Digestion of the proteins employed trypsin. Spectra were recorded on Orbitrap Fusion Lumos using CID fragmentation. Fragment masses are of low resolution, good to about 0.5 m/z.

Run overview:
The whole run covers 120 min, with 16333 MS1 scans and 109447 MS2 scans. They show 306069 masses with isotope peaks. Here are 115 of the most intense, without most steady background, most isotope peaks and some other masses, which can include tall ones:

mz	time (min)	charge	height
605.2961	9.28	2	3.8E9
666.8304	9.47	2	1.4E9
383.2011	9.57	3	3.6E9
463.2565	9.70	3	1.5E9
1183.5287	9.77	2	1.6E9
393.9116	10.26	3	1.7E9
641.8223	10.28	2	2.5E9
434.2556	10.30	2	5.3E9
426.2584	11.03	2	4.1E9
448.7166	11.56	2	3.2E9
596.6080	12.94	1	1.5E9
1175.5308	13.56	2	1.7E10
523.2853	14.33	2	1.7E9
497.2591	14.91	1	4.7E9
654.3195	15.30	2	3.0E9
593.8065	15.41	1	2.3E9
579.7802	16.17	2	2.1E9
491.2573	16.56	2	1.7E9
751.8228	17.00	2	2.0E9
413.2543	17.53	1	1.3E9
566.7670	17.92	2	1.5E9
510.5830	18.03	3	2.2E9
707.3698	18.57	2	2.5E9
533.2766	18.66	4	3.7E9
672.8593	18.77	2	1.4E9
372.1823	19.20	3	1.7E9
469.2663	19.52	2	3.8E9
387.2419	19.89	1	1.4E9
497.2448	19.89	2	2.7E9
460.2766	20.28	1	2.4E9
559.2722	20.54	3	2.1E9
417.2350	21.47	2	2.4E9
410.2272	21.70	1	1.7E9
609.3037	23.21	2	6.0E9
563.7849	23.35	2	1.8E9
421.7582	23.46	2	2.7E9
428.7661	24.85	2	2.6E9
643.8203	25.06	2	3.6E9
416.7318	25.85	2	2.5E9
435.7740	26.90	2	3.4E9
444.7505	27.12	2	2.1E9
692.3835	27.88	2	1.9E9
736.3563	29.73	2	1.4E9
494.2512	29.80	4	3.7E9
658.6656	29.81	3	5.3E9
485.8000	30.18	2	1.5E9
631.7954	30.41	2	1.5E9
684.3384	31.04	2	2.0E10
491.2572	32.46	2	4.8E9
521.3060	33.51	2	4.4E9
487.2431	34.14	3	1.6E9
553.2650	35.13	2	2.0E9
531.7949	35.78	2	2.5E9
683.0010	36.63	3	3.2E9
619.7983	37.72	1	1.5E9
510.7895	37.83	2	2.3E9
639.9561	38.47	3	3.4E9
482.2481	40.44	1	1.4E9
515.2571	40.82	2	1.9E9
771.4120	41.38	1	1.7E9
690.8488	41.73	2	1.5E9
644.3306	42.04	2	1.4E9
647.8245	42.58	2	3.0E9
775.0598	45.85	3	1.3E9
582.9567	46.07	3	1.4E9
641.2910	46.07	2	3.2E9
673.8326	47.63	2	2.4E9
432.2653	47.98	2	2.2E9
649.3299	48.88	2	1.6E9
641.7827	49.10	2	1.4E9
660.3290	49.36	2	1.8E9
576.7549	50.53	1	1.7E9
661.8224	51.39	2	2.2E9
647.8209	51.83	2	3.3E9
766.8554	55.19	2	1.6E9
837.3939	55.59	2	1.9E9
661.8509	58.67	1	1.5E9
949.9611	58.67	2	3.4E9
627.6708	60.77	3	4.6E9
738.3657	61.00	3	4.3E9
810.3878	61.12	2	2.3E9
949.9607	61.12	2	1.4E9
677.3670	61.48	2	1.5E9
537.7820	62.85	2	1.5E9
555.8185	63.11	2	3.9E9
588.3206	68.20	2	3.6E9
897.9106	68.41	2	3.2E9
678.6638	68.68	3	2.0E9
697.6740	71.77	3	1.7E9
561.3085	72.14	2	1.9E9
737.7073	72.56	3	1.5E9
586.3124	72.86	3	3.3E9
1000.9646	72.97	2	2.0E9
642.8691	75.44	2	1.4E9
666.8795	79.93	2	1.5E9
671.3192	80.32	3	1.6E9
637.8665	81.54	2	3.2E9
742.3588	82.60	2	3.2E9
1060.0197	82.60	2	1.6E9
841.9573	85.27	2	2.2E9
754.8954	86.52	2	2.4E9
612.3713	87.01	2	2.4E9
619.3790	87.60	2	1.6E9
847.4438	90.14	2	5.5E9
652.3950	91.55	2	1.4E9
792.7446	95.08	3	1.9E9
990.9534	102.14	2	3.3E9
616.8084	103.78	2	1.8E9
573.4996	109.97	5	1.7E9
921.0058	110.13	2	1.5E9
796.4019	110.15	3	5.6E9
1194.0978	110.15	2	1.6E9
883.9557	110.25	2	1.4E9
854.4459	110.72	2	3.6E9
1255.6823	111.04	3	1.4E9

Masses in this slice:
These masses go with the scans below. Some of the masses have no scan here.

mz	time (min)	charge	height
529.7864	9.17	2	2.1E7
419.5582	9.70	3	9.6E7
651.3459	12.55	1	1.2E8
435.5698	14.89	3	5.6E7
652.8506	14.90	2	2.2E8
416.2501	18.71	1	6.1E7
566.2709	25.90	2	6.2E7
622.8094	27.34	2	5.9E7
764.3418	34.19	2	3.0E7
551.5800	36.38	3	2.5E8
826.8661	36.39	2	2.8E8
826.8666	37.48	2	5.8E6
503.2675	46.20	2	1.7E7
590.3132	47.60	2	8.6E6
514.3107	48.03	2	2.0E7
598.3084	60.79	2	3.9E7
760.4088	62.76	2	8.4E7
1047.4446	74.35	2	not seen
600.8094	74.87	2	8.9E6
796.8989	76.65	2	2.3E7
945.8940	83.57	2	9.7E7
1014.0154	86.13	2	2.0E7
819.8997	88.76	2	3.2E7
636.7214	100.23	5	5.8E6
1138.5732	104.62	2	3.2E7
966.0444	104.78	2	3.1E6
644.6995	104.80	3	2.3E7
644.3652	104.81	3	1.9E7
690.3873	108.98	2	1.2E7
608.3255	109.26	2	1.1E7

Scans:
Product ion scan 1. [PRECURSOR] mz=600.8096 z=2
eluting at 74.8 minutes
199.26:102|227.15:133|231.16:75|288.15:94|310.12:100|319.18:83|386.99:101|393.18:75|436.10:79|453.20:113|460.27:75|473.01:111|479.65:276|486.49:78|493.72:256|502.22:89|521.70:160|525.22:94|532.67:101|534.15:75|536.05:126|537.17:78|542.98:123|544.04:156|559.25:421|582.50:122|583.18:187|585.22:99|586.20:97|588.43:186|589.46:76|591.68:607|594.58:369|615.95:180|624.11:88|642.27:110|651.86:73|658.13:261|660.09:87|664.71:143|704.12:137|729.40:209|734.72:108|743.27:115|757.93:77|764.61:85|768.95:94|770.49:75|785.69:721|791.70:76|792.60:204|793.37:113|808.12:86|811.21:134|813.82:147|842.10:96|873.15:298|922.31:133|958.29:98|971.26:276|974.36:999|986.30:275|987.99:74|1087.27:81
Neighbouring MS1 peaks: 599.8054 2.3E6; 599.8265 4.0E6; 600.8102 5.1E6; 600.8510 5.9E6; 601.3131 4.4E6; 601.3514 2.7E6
Peptide call: no reliable match

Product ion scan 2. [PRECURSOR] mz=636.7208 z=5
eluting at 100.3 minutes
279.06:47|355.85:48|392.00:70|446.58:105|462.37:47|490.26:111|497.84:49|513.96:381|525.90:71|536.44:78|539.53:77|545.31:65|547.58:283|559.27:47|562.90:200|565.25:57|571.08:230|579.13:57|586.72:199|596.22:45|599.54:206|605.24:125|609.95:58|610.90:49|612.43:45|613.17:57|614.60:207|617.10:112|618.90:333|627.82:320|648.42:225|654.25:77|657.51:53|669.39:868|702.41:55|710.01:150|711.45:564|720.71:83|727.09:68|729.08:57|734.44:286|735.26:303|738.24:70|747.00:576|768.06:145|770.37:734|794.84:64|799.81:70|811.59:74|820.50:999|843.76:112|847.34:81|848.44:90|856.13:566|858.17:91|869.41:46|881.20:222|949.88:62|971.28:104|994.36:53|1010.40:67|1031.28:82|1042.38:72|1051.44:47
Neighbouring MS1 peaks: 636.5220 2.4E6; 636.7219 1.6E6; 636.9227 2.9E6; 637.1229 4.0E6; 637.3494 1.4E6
Peptide call: ARENMHNAATLAGMAFANAFLGINHSLAHK as its M+1 isotope (prob. 0.90)
Labelled peaks:
b15+++: 513.96
y15+++: 547.58
y16+++: 571.08
b17+++: 586.72
b11++: 605.24
b19+++: 648.42
b13++: 669.39
y13++: 711.45
b21+++ or b14++: 735.26
y14++: 747.00
b15++: 770.37
y15++: 820.50
b16++: 843.76
y16++: 856.13

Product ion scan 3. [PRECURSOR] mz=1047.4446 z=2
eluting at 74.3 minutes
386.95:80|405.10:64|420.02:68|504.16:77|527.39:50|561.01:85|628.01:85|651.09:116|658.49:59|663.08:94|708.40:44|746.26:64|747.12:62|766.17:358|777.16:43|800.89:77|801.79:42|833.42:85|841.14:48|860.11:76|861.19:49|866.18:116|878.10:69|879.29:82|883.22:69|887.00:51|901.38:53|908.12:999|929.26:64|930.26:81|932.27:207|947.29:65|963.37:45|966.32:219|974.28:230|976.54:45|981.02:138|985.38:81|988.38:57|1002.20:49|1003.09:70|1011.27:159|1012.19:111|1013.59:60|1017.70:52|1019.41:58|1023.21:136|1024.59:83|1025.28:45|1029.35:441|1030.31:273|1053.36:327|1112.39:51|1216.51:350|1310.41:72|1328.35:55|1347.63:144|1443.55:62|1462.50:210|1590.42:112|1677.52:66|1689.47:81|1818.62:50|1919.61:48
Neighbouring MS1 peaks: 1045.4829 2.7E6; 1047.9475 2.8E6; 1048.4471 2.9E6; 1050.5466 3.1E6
Peptide call: AEDTSQDMYSSIDFVEEK (prob. 0.99)
Labelled peaks:
y3-H2O: 386.95
y3: 405.10
y9++: 527.39
y5: 651.09
y6: 766.17
b8-H2O: 860.11
b8: 878.10
y7: 879.29
y16++: 947.29
y8: 966.32
b9-H2O: 1023.21
y9: 1053.36
y10: 1216.51
b12-H2O: 1310.41
b12: 1328.35
y11: 1347.63
b13: 1443.55
y12: 1462.50
b14 or y13: 1590.42
y14: 1677.52
b15: 1689.47
b16: 1818.62
a17: 1919.61

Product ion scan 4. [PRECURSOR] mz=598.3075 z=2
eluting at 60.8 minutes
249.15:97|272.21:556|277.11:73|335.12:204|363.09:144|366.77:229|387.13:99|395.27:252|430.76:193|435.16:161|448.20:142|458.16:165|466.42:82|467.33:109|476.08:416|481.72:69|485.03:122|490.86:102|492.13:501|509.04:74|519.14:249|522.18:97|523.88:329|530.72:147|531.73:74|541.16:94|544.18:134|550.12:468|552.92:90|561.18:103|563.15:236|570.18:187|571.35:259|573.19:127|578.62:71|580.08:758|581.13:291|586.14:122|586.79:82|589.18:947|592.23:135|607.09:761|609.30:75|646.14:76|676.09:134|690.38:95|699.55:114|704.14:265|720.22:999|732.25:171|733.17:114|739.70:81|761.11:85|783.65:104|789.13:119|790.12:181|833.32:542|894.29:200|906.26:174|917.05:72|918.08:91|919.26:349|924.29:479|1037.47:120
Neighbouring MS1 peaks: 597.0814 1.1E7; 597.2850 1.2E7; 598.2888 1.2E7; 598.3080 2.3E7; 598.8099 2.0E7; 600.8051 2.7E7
Peptide call: ASGFLLDGYPR (prob. 0.99)
Labelled peaks:
y2: 272.21
a4: 335.12
b4: 363.09
y3: 435.16
b5-H2O: 458.16
b5: 476.08
y8-H2O++: 481.72
y8++: 490.86
y4: 492.13
y9++: 519.14
a6: 561.18
y5: 607.09
b7: 704.14
y6: 720.22
b8: 761.11
y7: 833.32
b9-H2O: 906.26
b9: 924.29
y9: 1037.47

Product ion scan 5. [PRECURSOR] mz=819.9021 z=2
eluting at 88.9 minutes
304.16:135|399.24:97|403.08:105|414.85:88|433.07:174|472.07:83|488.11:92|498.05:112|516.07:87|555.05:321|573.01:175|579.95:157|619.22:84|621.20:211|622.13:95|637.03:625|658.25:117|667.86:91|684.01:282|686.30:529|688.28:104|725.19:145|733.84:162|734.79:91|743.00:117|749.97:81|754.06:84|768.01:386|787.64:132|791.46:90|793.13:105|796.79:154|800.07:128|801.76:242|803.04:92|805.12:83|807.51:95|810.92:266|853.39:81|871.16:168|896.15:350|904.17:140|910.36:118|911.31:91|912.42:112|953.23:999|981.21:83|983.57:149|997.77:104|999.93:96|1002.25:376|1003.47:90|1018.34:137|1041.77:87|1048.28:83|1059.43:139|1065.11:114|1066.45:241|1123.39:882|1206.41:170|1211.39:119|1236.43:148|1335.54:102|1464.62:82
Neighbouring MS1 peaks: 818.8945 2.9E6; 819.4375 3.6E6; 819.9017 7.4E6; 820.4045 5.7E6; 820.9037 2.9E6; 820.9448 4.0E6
Peptide call: TAVMLGIGQMGFEER (prob. 0.99)
Labelled peaks:
y2: 304.16
b4: 403.08
y3: 433.07
a5: 488.11
b5-H2O: 498.05
b5: 516.07
b6-H2O: 555.05
b6: 573.01
y4: 579.95
y5: 637.03
b7: 686.30
b8-H2O: 725.19
y13++: 733.84
y6: 768.01
precursor-H2O++: 810.92
b9-H2O: 853.39
b9: 871.16
y7: 896.15
y8: 953.23
b10: 1002.25
y9-H2O: 1048.28
b11: 1059.43
y9: 1066.45
y10: 1123.39
b12: 1206.41
y11: 1236.43
b13: 1335.54
b14: 1464.62

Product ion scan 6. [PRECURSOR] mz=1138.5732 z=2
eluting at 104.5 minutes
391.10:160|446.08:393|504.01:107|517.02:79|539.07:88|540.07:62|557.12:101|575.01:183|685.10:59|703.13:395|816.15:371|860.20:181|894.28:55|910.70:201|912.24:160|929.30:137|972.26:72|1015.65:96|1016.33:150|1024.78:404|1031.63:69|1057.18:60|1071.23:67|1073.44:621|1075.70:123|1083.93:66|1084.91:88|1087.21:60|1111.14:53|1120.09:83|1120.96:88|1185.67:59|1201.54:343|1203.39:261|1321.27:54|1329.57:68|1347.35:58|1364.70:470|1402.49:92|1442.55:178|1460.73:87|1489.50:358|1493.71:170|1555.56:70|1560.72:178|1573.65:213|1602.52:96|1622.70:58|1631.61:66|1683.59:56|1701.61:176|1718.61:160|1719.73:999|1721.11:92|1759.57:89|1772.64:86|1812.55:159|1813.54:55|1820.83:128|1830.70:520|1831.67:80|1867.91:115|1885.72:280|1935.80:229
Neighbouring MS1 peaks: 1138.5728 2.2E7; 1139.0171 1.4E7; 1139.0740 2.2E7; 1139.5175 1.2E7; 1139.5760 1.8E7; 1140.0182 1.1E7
Peptide call: VQIDTPEEYQGSIIQALSER (prob. 0.99)
Labelled peaks:
y3: 391.10
y4: 504.01
b5-H2O: 539.07
b5: 557.12
y6-H2O: 685.10
y6: 703.13
y7: 816.15
y15++: 860.20
b8-H2O: 894.28
y16++: 910.70
b8: 912.24
y8: 929.30
y9: 1016.33
y18++: 1024.78
y10: 1073.44
y11: 1201.54
b10: 1203.39
b12-H2O: 1329.57
b12: 1347.35
y12: 1364.70
b13-H2O: 1442.55
y13: 1493.71
b14-H2O: 1555.56
b14: 1573.65
y14: 1622.70
b15-H2O: 1683.59
b15: 1701.61
y15: 1719.73
b16: 1772.64
y16: 1820.83
b17-H2O: 1867.91
b17: 1885.72
y17: 1935.80

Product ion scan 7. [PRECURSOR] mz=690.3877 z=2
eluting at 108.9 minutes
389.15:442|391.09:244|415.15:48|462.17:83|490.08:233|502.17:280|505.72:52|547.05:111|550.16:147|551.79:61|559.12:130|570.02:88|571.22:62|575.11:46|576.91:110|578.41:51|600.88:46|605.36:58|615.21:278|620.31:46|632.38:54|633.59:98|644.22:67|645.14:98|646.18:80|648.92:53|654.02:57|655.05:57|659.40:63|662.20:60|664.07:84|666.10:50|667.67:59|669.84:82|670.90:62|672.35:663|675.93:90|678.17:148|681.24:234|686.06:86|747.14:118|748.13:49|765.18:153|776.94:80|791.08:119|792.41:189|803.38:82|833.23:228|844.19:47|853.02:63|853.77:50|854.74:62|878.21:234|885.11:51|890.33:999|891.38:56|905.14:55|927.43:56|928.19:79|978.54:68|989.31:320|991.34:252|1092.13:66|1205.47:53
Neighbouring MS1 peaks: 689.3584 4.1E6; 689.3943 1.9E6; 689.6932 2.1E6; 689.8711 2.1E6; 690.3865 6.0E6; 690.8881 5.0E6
Peptide call: FDQVGFALITLR (prob. 0.99)
Labelled peaks:
y3: 389.15
b3: 391.09
b4: 490.08
y4: 502.17
b5: 547.05
y10-H2O++: 550.16
y10++: 559.12
y5: 615.21
precursor-H2O++: 681.24
b7-H2O: 747.14
b7: 765.18
y7: 833.23
b8: 878.21
y8: 890.33
y8 isotope: 891.38
y9: 989.31
b9: 991.34
b11: 1205.47

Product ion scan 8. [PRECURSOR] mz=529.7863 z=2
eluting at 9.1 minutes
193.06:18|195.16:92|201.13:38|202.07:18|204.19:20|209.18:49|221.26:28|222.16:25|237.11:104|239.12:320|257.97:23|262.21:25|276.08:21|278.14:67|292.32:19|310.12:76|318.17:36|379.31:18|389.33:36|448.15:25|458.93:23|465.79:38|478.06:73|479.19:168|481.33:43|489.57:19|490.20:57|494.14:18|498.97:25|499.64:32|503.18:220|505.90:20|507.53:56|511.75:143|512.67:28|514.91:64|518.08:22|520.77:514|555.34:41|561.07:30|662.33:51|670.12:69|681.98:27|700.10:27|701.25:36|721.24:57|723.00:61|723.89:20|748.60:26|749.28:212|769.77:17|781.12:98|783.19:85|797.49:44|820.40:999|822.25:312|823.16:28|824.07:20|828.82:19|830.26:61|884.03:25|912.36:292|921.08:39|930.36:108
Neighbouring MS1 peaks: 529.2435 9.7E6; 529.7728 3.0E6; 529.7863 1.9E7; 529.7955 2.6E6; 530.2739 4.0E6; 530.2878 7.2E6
Peptide call: THASTIAVMK (prob. 0.99)
Labelled peaks:
b2: 239.12
y2: 278.14
b3: 310.12
y4: 448.15
y9++: 479.19
precursor-H2O++: 520.77
y6: 662.33
y7: 749.28
y8: 820.40
b9: 912.36

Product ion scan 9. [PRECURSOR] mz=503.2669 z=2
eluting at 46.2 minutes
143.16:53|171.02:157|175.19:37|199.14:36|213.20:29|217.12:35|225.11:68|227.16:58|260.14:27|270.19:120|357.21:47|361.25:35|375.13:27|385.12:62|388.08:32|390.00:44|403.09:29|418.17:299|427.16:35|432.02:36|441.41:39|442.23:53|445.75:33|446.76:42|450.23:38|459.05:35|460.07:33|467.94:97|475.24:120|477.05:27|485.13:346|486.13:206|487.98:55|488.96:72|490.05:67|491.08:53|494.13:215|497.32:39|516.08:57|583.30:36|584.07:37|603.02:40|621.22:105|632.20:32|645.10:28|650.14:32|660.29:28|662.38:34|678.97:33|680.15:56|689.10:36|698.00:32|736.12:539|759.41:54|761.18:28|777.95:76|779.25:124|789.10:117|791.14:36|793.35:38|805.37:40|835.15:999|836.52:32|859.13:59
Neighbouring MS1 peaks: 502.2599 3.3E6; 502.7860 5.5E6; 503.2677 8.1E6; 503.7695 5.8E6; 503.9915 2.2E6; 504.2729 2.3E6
Peptide call: GIVDMETLK (prob. 0.98)
Labelled peaks:
b2: 171.02
y2: 260.14
b3: 270.19
y3: 361.25
b4: 385.12
y7++: 418.17
y8++: 475.24
precursor-H2O++: 494.13
b5: 516.08
y5: 621.22
b6: 645.10
y6: 736.12
y7: 835.15
b8: 859.13

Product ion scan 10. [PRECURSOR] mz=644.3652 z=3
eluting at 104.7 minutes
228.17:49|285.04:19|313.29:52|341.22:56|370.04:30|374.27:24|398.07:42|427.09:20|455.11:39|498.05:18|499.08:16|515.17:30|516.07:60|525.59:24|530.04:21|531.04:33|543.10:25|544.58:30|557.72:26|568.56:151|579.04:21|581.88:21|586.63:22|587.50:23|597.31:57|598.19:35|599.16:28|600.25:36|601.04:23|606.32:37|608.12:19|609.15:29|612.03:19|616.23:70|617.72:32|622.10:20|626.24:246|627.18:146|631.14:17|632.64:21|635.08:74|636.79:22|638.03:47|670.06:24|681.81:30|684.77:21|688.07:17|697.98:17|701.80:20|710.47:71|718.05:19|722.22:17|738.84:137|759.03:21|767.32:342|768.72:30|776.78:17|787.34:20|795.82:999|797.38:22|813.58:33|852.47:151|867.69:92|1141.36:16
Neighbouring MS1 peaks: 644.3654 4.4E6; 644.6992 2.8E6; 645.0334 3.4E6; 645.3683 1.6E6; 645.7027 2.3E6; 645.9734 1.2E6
Peptide call: GGLIGGGGGAALGAIIGGIAGHGK (prob. 0.90)
Labelled peaks:
y21+++: 568.56
b9: 626.24
y16++: 681.81
y17++: 710.47
y18++: 738.84
y19++ or b20++: 767.32
y20++ or b21++: 795.82
y21++: 852.47

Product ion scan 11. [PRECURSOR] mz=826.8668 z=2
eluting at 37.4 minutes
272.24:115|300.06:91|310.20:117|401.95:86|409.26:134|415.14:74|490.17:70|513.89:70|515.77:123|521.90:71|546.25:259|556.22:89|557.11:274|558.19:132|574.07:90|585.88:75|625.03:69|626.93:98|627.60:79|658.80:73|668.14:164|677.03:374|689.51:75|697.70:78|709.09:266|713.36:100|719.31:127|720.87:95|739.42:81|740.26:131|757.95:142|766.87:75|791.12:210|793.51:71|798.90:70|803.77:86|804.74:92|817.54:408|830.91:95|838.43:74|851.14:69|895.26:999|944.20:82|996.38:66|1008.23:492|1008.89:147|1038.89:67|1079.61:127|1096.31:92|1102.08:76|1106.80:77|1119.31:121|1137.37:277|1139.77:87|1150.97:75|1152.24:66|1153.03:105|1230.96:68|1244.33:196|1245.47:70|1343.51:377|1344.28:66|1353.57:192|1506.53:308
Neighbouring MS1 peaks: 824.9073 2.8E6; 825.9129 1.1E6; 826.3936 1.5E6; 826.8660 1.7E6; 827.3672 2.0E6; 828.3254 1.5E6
Peptide call: AC[+125.0477]SEELGEYHVYK (prob. 0.99)
Labelled peaks:
b2: 300.06
y2: 310.20
y3: 409.26
y4: 546.25
b5-H2O: 626.93
y11++: 677.03
y5: 709.09
b6-H2O: 740.26
b6: 757.95
y12++: 791.12
precursor-H2O++: 817.54
y6: 838.43
y7: 895.26
b8: 944.20
y8: 1008.23
y9: 1137.37
b10: 1244.33
b10 isotope: 1245.47
b11: 1343.51
y11: 1353.57
b12: 1506.53

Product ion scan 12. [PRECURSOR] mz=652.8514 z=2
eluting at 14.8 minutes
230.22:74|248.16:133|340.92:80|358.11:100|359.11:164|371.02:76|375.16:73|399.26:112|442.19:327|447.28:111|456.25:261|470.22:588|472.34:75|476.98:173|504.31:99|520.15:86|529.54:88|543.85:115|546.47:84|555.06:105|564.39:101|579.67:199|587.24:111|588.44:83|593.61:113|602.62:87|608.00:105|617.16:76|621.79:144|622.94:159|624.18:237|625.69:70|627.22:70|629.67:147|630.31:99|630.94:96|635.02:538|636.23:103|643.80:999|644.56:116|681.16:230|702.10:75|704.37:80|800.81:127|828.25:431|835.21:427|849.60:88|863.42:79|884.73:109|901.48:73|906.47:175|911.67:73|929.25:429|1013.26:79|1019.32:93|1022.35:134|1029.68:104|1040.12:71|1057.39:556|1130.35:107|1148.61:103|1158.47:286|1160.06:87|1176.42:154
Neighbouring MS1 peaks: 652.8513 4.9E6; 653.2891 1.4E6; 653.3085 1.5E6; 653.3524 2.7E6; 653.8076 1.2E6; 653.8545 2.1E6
Peptide call: RELAPNFTQTK (prob. 0.99)
Labelled peaks:
y2: 248.16
y3-H2O: 358.11
y3-NH3: 359.11
a3: 371.02
b3: 399.26
a4: 442.19
b4: 470.22
y4: 476.98
y5: 624.18
precursor-H2O++: 643.80
b6: 681.16
b7: 828.25
y7: 835.21
a8: 901.48
y8: 906.47
b8: 929.25
y9: 1019.32
b9: 1057.39
y10: 1148.61
b10: 1158.47

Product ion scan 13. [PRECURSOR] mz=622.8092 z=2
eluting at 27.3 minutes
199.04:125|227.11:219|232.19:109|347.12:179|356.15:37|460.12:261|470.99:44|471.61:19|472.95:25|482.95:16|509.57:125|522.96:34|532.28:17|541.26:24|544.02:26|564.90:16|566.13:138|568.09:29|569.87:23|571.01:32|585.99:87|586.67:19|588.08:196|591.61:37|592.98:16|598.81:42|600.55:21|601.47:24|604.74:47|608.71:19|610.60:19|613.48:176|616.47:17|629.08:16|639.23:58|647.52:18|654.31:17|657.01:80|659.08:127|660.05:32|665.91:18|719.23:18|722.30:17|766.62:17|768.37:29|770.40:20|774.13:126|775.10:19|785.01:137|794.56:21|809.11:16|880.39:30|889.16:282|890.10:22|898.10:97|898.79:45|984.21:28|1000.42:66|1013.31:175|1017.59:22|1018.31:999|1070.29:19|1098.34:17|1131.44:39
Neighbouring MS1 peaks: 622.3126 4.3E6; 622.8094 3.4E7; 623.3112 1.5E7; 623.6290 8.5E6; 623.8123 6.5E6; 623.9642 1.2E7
Peptide call: ILEDDAQLDGR (prob. 0.99)
Labelled peaks:
a2: 199.04
b2: 227.11
y2: 232.19
y3: 347.12
b3: 356.15
y4: 460.12
b4: 470.99
y9++: 509.57
y10++: 566.13
b5-H2O: 568.09
y5-NH3: 571.01
b5: 585.99
y5: 588.08
precursor-H2O++: 613.48
b6-H2O: 639.23
b6: 657.01
y6: 659.08
y6 isotope: 660.05
y7: 774.13
y7 isotope: 775.10
b7: 785.01
b8-H2O: 880.39
y8: 889.16
y8 isotope: 890.10
b8: 898.10
b9: 1013.31
y9: 1018.31
b10: 1070.29
y10: 1131.44

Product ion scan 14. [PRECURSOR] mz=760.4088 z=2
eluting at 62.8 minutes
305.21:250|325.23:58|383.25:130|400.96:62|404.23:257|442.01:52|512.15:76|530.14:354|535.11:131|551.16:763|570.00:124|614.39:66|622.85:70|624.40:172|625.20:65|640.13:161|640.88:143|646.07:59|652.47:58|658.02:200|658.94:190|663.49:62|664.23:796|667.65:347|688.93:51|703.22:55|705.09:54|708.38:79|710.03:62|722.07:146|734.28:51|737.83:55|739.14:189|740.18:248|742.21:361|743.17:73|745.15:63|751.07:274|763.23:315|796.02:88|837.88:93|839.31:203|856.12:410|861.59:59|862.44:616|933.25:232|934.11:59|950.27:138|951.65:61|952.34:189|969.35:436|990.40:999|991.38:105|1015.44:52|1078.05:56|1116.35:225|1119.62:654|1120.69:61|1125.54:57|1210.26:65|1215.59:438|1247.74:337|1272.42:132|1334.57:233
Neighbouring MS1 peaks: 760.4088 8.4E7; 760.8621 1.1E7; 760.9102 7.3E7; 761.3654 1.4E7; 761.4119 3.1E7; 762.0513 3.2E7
Peptide call: NASQEGAVVLFVGTK (prob. 0.99)
Labelled peaks:
y3: 305.21
b4: 400.96
y4: 404.23
b5-H2O: 512.15
b5: 530.14
y5: 551.16
b6-NH3: 570.00
y12++: 624.40
b7-H2O: 640.13
b7: 658.02
y6: 664.23
y13++: 667.65
y14++: 703.22
b8-H2O: 739.14
b8-NH3: 740.18
precursor-H2O++: 751.07
y7: 763.23
b9-NH3: 839.31
b9: 856.12
y8: 862.44
y9: 933.25
y9 isotope: 934.11
b10-NH3: 952.34
b10: 969.35
y10: 990.40
y10 isotope: 991.38
b11: 1116.35
y11: 1119.62
y11 isotope: 1120.69
b12: 1215.59
y12: 1247.74
b13: 1272.42
y13: 1334.57

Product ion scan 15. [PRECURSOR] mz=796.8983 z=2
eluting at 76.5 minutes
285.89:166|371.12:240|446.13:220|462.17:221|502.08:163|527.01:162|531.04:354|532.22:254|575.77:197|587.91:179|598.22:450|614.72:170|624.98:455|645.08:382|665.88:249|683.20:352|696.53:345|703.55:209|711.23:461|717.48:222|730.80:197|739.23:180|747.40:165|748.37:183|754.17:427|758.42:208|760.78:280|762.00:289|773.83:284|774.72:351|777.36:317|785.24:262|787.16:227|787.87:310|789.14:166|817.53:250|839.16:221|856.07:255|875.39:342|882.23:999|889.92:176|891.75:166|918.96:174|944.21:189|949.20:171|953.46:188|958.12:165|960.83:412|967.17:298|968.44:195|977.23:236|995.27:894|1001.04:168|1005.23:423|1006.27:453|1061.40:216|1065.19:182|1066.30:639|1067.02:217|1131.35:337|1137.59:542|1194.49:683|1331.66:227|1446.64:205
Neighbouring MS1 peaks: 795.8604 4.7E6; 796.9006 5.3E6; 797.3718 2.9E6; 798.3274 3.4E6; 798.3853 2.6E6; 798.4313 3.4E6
Peptide call: IGDIGAAIQEYAESR (prob. 0.99)
Labelled peaks:
b3: 285.89
a4: 371.12
y4: 462.17
b6: 527.01
b7: 598.22
y5: 624.98
b8: 711.23
y6: 754.17
precursor-H2O++: 787.87
b9: 839.16
y7: 882.23
b10: 968.44
y8-H2O: 977.23
y8: 995.27
y9: 1066.30
b11: 1131.35
y10: 1137.59
y11: 1194.49
b13: 1331.66

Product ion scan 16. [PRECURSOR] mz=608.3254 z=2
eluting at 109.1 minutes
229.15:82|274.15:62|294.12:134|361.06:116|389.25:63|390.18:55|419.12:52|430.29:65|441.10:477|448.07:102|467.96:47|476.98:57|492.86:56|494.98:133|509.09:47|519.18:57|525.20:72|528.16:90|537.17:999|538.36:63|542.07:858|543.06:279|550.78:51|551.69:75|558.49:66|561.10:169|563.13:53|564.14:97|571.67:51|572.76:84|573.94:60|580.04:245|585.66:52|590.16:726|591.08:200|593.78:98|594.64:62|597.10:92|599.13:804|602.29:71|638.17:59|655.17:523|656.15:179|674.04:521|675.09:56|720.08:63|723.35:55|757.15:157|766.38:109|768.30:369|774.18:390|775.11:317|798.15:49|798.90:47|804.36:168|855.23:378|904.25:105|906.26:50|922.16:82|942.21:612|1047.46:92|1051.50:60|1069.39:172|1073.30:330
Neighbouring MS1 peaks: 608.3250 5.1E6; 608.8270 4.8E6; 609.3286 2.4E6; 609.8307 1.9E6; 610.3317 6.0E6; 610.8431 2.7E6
Peptide call: AAMSSLLTFFK (prob. 0.99)
Labelled peaks:
y2: 294.12
b4: 361.06
y3: 441.10
b5: 448.07
y4-NH3: 525.20
y9-H2O++: 528.16
y9++: 537.17
y4: 542.07
b6: 561.10
y10++: 572.76
precursor-H2O++: 599.13
y5-NH3: 638.17
y5: 655.17
b7: 674.04
b7 isotope: 675.09
b8-H2O: 757.15
y6: 768.30
y7: 855.23
b9-H2O: 904.25
b9: 922.16
y8: 942.21
b10-H2O: 1051.50
b10: 1069.39
y9: 1073.30

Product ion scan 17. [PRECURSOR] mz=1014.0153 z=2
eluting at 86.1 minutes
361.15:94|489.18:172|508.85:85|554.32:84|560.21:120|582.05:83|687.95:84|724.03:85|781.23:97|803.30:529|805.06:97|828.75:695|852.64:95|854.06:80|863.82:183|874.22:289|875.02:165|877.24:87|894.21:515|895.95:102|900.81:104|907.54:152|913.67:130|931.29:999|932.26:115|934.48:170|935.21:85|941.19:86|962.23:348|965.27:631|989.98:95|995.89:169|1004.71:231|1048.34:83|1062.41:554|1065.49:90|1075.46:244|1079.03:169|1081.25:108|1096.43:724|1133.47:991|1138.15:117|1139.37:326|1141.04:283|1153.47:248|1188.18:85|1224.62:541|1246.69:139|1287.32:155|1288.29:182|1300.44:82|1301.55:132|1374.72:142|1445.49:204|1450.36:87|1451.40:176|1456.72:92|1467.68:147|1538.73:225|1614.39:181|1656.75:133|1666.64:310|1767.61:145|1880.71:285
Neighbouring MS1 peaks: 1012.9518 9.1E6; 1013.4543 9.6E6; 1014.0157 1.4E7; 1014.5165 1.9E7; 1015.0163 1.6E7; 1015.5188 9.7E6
Peptide call: GYVYVAQIAMGADQAQTLK (prob. 0.99)
Labelled peaks:
y3: 361.15
y4: 489.18
a5: 554.32
y5: 560.21
b5: 582.05
y13++: 687.95
b7: 781.23
y7: 803.30
y8: 874.22
b8-NH3: 877.24
b8: 894.21
y9: 931.29
y9 isotope: 932.26
b9: 965.27
precursor-H2O++: 1004.71
y10: 1062.41
b10: 1096.43
y11: 1133.47
b11: 1153.47
b12: 1224.62
y12: 1246.69
y13: 1374.72
y14: 1445.49
b14: 1467.68
b15: 1538.73
b16: 1666.64
b17: 1767.61
b18: 1880.71

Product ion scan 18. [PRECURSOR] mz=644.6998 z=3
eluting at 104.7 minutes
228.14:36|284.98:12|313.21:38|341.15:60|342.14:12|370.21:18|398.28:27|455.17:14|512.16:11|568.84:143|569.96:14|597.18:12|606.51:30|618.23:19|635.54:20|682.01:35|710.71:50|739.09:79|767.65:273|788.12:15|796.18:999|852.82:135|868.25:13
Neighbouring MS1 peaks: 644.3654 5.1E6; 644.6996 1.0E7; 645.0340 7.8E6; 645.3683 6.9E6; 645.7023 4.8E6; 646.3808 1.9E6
Peptide call: GGLIGGGGGAALGAIIGGIAGHGK as its M+1 isotope (prob. 0.90)
Labelled peaks:
b3: 228.14
a4: 313.21
y21+++: 568.84
y22+++: 606.51
y16++: 682.01
y17++: 710.71
y18++: 739.09
y19++ or b20++: 767.65
y20++ or b21++: 796.18
y21++: 852.82

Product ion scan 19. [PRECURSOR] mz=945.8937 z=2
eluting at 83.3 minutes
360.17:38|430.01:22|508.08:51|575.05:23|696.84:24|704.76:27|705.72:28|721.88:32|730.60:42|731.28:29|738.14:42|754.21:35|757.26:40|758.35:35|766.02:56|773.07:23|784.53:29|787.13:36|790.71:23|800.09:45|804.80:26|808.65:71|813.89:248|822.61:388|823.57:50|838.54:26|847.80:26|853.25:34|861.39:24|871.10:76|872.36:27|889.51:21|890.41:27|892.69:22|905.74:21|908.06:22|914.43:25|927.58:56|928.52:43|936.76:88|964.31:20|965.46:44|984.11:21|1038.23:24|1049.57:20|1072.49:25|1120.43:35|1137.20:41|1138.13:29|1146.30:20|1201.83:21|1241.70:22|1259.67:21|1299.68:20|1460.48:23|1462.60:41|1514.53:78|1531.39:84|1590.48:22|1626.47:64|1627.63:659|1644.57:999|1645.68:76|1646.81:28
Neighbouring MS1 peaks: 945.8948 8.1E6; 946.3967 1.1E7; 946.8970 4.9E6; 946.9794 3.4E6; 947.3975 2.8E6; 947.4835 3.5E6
Peptide call: QGDQYSC[+125.0477]MVGHEALPM (prob. 0.99)
Labelled peaks:
y3: 360.17
b5-NH3: 575.05
y7: 754.21
b14-H2O++: 813.89
b14++: 822.61
precursor-H2O++: 936.76
b8: 1038.23
b9-NH3: 1120.43
b9: 1137.20
b9 isotope: 1138.13
b12: 1460.48
y12: 1462.60
b13-NH3: 1514.53
b13: 1531.39
y13: 1590.48
b14-H2O: 1626.47
b14-NH3: 1627.63
b14: 1644.57
b14 isotope: 1645.68

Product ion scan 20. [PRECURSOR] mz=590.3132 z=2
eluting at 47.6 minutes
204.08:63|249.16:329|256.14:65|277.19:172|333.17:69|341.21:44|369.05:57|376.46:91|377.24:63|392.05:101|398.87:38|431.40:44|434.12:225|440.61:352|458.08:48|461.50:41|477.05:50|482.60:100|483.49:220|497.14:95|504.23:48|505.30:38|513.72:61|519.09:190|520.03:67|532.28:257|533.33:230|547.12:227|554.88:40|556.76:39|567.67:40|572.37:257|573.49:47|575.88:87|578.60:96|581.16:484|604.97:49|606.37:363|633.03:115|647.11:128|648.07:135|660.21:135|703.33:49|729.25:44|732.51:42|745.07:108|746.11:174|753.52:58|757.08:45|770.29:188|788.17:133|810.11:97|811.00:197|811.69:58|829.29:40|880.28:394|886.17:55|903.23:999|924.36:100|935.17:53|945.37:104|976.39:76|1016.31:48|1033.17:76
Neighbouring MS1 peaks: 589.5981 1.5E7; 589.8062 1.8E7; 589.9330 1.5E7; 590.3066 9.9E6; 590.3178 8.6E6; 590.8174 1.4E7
Peptide call: YIDQLLTEGK (prob. 0.99)
Labelled peaks:
y2: 204.08
a2: 249.16
b2: 277.19
y3: 333.17
b3: 392.05
y4: 434.12
y5: 547.12
precursor-H2O++: 581.16
b5: 633.03
y6: 660.21
b6-NH3: 729.25
b6: 746.11
y7-H2O: 770.29
y7: 788.17
b7-H2O: 829.29
y8: 903.23
b8: 976.39
b9: 1033.17

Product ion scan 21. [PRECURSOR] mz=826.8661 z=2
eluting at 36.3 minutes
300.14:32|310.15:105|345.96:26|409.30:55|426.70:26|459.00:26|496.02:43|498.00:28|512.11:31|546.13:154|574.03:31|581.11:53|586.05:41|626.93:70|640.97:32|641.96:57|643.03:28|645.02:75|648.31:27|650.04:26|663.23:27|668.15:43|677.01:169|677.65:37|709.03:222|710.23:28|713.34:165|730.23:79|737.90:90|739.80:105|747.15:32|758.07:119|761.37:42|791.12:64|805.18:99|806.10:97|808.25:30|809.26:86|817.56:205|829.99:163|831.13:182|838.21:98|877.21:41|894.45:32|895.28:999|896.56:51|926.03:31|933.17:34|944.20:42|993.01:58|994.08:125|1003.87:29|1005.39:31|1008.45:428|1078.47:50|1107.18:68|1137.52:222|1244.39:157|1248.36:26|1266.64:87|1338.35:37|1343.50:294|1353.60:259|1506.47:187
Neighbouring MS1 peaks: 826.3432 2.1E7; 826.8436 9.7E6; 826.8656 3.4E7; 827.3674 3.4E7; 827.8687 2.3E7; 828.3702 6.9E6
Same precursor as scan 11. The peaks in common include scan 11's y3, y4, y5, y6, y7, y8, y9 and y11.
Peptide call: AC[+125.0477]SEELGEYHVYK (prob. 0.99)
Labelled peaks:
b2: 300.14
y2: 310.15
y3: 409.30
b4-H2O: 498.00
y4: 546.13
b5: 645.02
y5: 709.03
y5 isotope: 710.23
a6: 730.23
b6: 758.07
precursor-H2O++: 817.56
y6: 838.21
y7-H2O: 877.21
y7: 895.28
b8: 944.20
y8: 1008.45
b9: 1107.18
y9: 1137.52
b10: 1244.39
y10-H2O: 1248.36
y10: 1266.64
b11: 1343.50
y11: 1353.60
b12: 1506.47

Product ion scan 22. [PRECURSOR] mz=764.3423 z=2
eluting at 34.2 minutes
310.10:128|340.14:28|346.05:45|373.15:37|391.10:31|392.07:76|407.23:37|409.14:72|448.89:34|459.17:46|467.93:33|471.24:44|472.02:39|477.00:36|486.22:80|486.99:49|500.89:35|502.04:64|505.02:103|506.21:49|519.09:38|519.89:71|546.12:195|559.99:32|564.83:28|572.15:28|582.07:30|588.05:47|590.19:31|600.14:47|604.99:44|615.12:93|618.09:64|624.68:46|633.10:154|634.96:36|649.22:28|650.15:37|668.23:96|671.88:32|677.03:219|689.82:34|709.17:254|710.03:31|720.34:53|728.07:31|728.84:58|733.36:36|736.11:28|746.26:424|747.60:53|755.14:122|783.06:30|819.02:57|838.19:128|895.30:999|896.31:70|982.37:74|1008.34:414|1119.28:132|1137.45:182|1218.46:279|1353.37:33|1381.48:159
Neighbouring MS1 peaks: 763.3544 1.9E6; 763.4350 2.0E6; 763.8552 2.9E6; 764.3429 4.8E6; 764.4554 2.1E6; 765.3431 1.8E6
Against scan 21, this peptide measures about 125.05 Da lighter. Shared peaks include scan 21's y2, y3, y4, y5, y6, y7, y8 and y9. Moved by the same mass: scan 21's b5 to 519.89, b6 to 633.10, b9 to 982.37, b10 to 1119.28, b11 to 1218.46.
Peptide call: ACSEELGEYHVYK (prob. 0.99)
Labelled peaks:
y2: 310.10
y3-NH3: 392.07
y3: 409.14
b5-H2O: 502.04
y8++: 505.02
b5: 519.89
y4: 546.12
b6-H2O: 615.12
b6: 633.10
y11-H2O++: 668.23
y11++: 677.03
y5: 709.17
y5 isotope: 710.03
y12++: 728.84
precursor-H2O++: 755.14
y6: 838.19
y7: 895.30
y7 isotope: 896.31
b9: 982.37
y8: 1008.34
b10: 1119.28
y9: 1137.45
b11: 1218.46
b12: 1381.48

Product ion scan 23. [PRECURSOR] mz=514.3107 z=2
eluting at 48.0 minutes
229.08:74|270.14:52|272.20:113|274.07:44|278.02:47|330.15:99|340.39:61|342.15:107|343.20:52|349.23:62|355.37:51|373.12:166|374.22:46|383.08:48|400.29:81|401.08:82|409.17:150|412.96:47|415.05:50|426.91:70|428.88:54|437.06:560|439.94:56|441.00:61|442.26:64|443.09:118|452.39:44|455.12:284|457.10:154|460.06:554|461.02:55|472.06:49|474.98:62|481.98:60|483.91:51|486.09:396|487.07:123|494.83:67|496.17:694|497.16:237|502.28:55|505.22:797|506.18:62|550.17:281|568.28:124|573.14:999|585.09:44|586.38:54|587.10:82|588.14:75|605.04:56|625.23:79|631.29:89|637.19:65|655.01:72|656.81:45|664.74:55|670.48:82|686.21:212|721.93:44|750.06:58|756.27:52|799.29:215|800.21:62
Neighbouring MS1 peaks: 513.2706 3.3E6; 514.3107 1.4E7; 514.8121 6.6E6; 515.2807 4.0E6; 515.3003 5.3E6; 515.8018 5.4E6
Peptide call: EVLIISTPR (prob. 0.99)
Labelled peaks:
b2: 229.08
y2: 272.20
b3: 342.15
y3: 373.12
y3 isotope: 374.22
y7++: 400.29
b4-H2O: 437.06
y4-NH3: 443.09
b4: 455.12
y4: 460.06
y4 isotope: 461.02
precursor-H2O++: 505.22
b5-H2O: 550.17
b5: 568.28
y5: 573.14
b6-H2O: 637.19
y6: 686.21
b7: 756.27
y7: 799.29
y7 isotope: 800.21

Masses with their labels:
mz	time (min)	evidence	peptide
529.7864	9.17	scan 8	THASTIAVMK
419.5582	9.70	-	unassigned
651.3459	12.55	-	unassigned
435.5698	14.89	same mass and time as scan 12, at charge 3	RELAPNFTQTK
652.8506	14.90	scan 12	RELAPNFTQTK
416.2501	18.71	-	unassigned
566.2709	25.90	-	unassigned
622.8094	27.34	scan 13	ILEDDAQLDGR
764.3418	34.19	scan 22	ACSEELGEYHVYK
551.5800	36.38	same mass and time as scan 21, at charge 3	AC[+125.0477]SEELGEYHVYK
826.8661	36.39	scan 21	AC[+125.0477]SEELGEYHVYK
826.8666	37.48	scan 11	AC[+125.0477]SEELGEYHVYK
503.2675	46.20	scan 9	GIVDMETLK
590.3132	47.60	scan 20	YIDQLLTEGK
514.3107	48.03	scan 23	EVLIISTPR
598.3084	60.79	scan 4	ASGFLLDGYPR
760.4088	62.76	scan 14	NASQEGAVVLFVGTK
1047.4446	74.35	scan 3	AEDTSQDMYSSIDFVEEK
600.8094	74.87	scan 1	unassigned
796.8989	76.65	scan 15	IGDIGAAIQEYAESR
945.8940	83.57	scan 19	QGDQYSC[+125.0477]MVGHEALPM
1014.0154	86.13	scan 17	GYVYVAQIAMGADQAQTLK
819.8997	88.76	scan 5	TAVMLGIGQMGFEER
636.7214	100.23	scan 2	ARENMHNAATLAGMAFANAFLGINHSLAHK as its M+1 isotope
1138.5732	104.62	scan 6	VQIDTPEEYQGSIIQALSER
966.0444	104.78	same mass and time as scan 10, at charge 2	GGLIGGGGGAALGAIIGGIAGHGK
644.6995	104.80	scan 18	GGLIGGGGGAALGAIIGGIAGHGK as its M+1 isotope
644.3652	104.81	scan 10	GGLIGGGGGAALGAIIGGIAGHGK
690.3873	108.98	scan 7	FDQVGFALITLR
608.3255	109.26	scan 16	AAMSSLLTFFK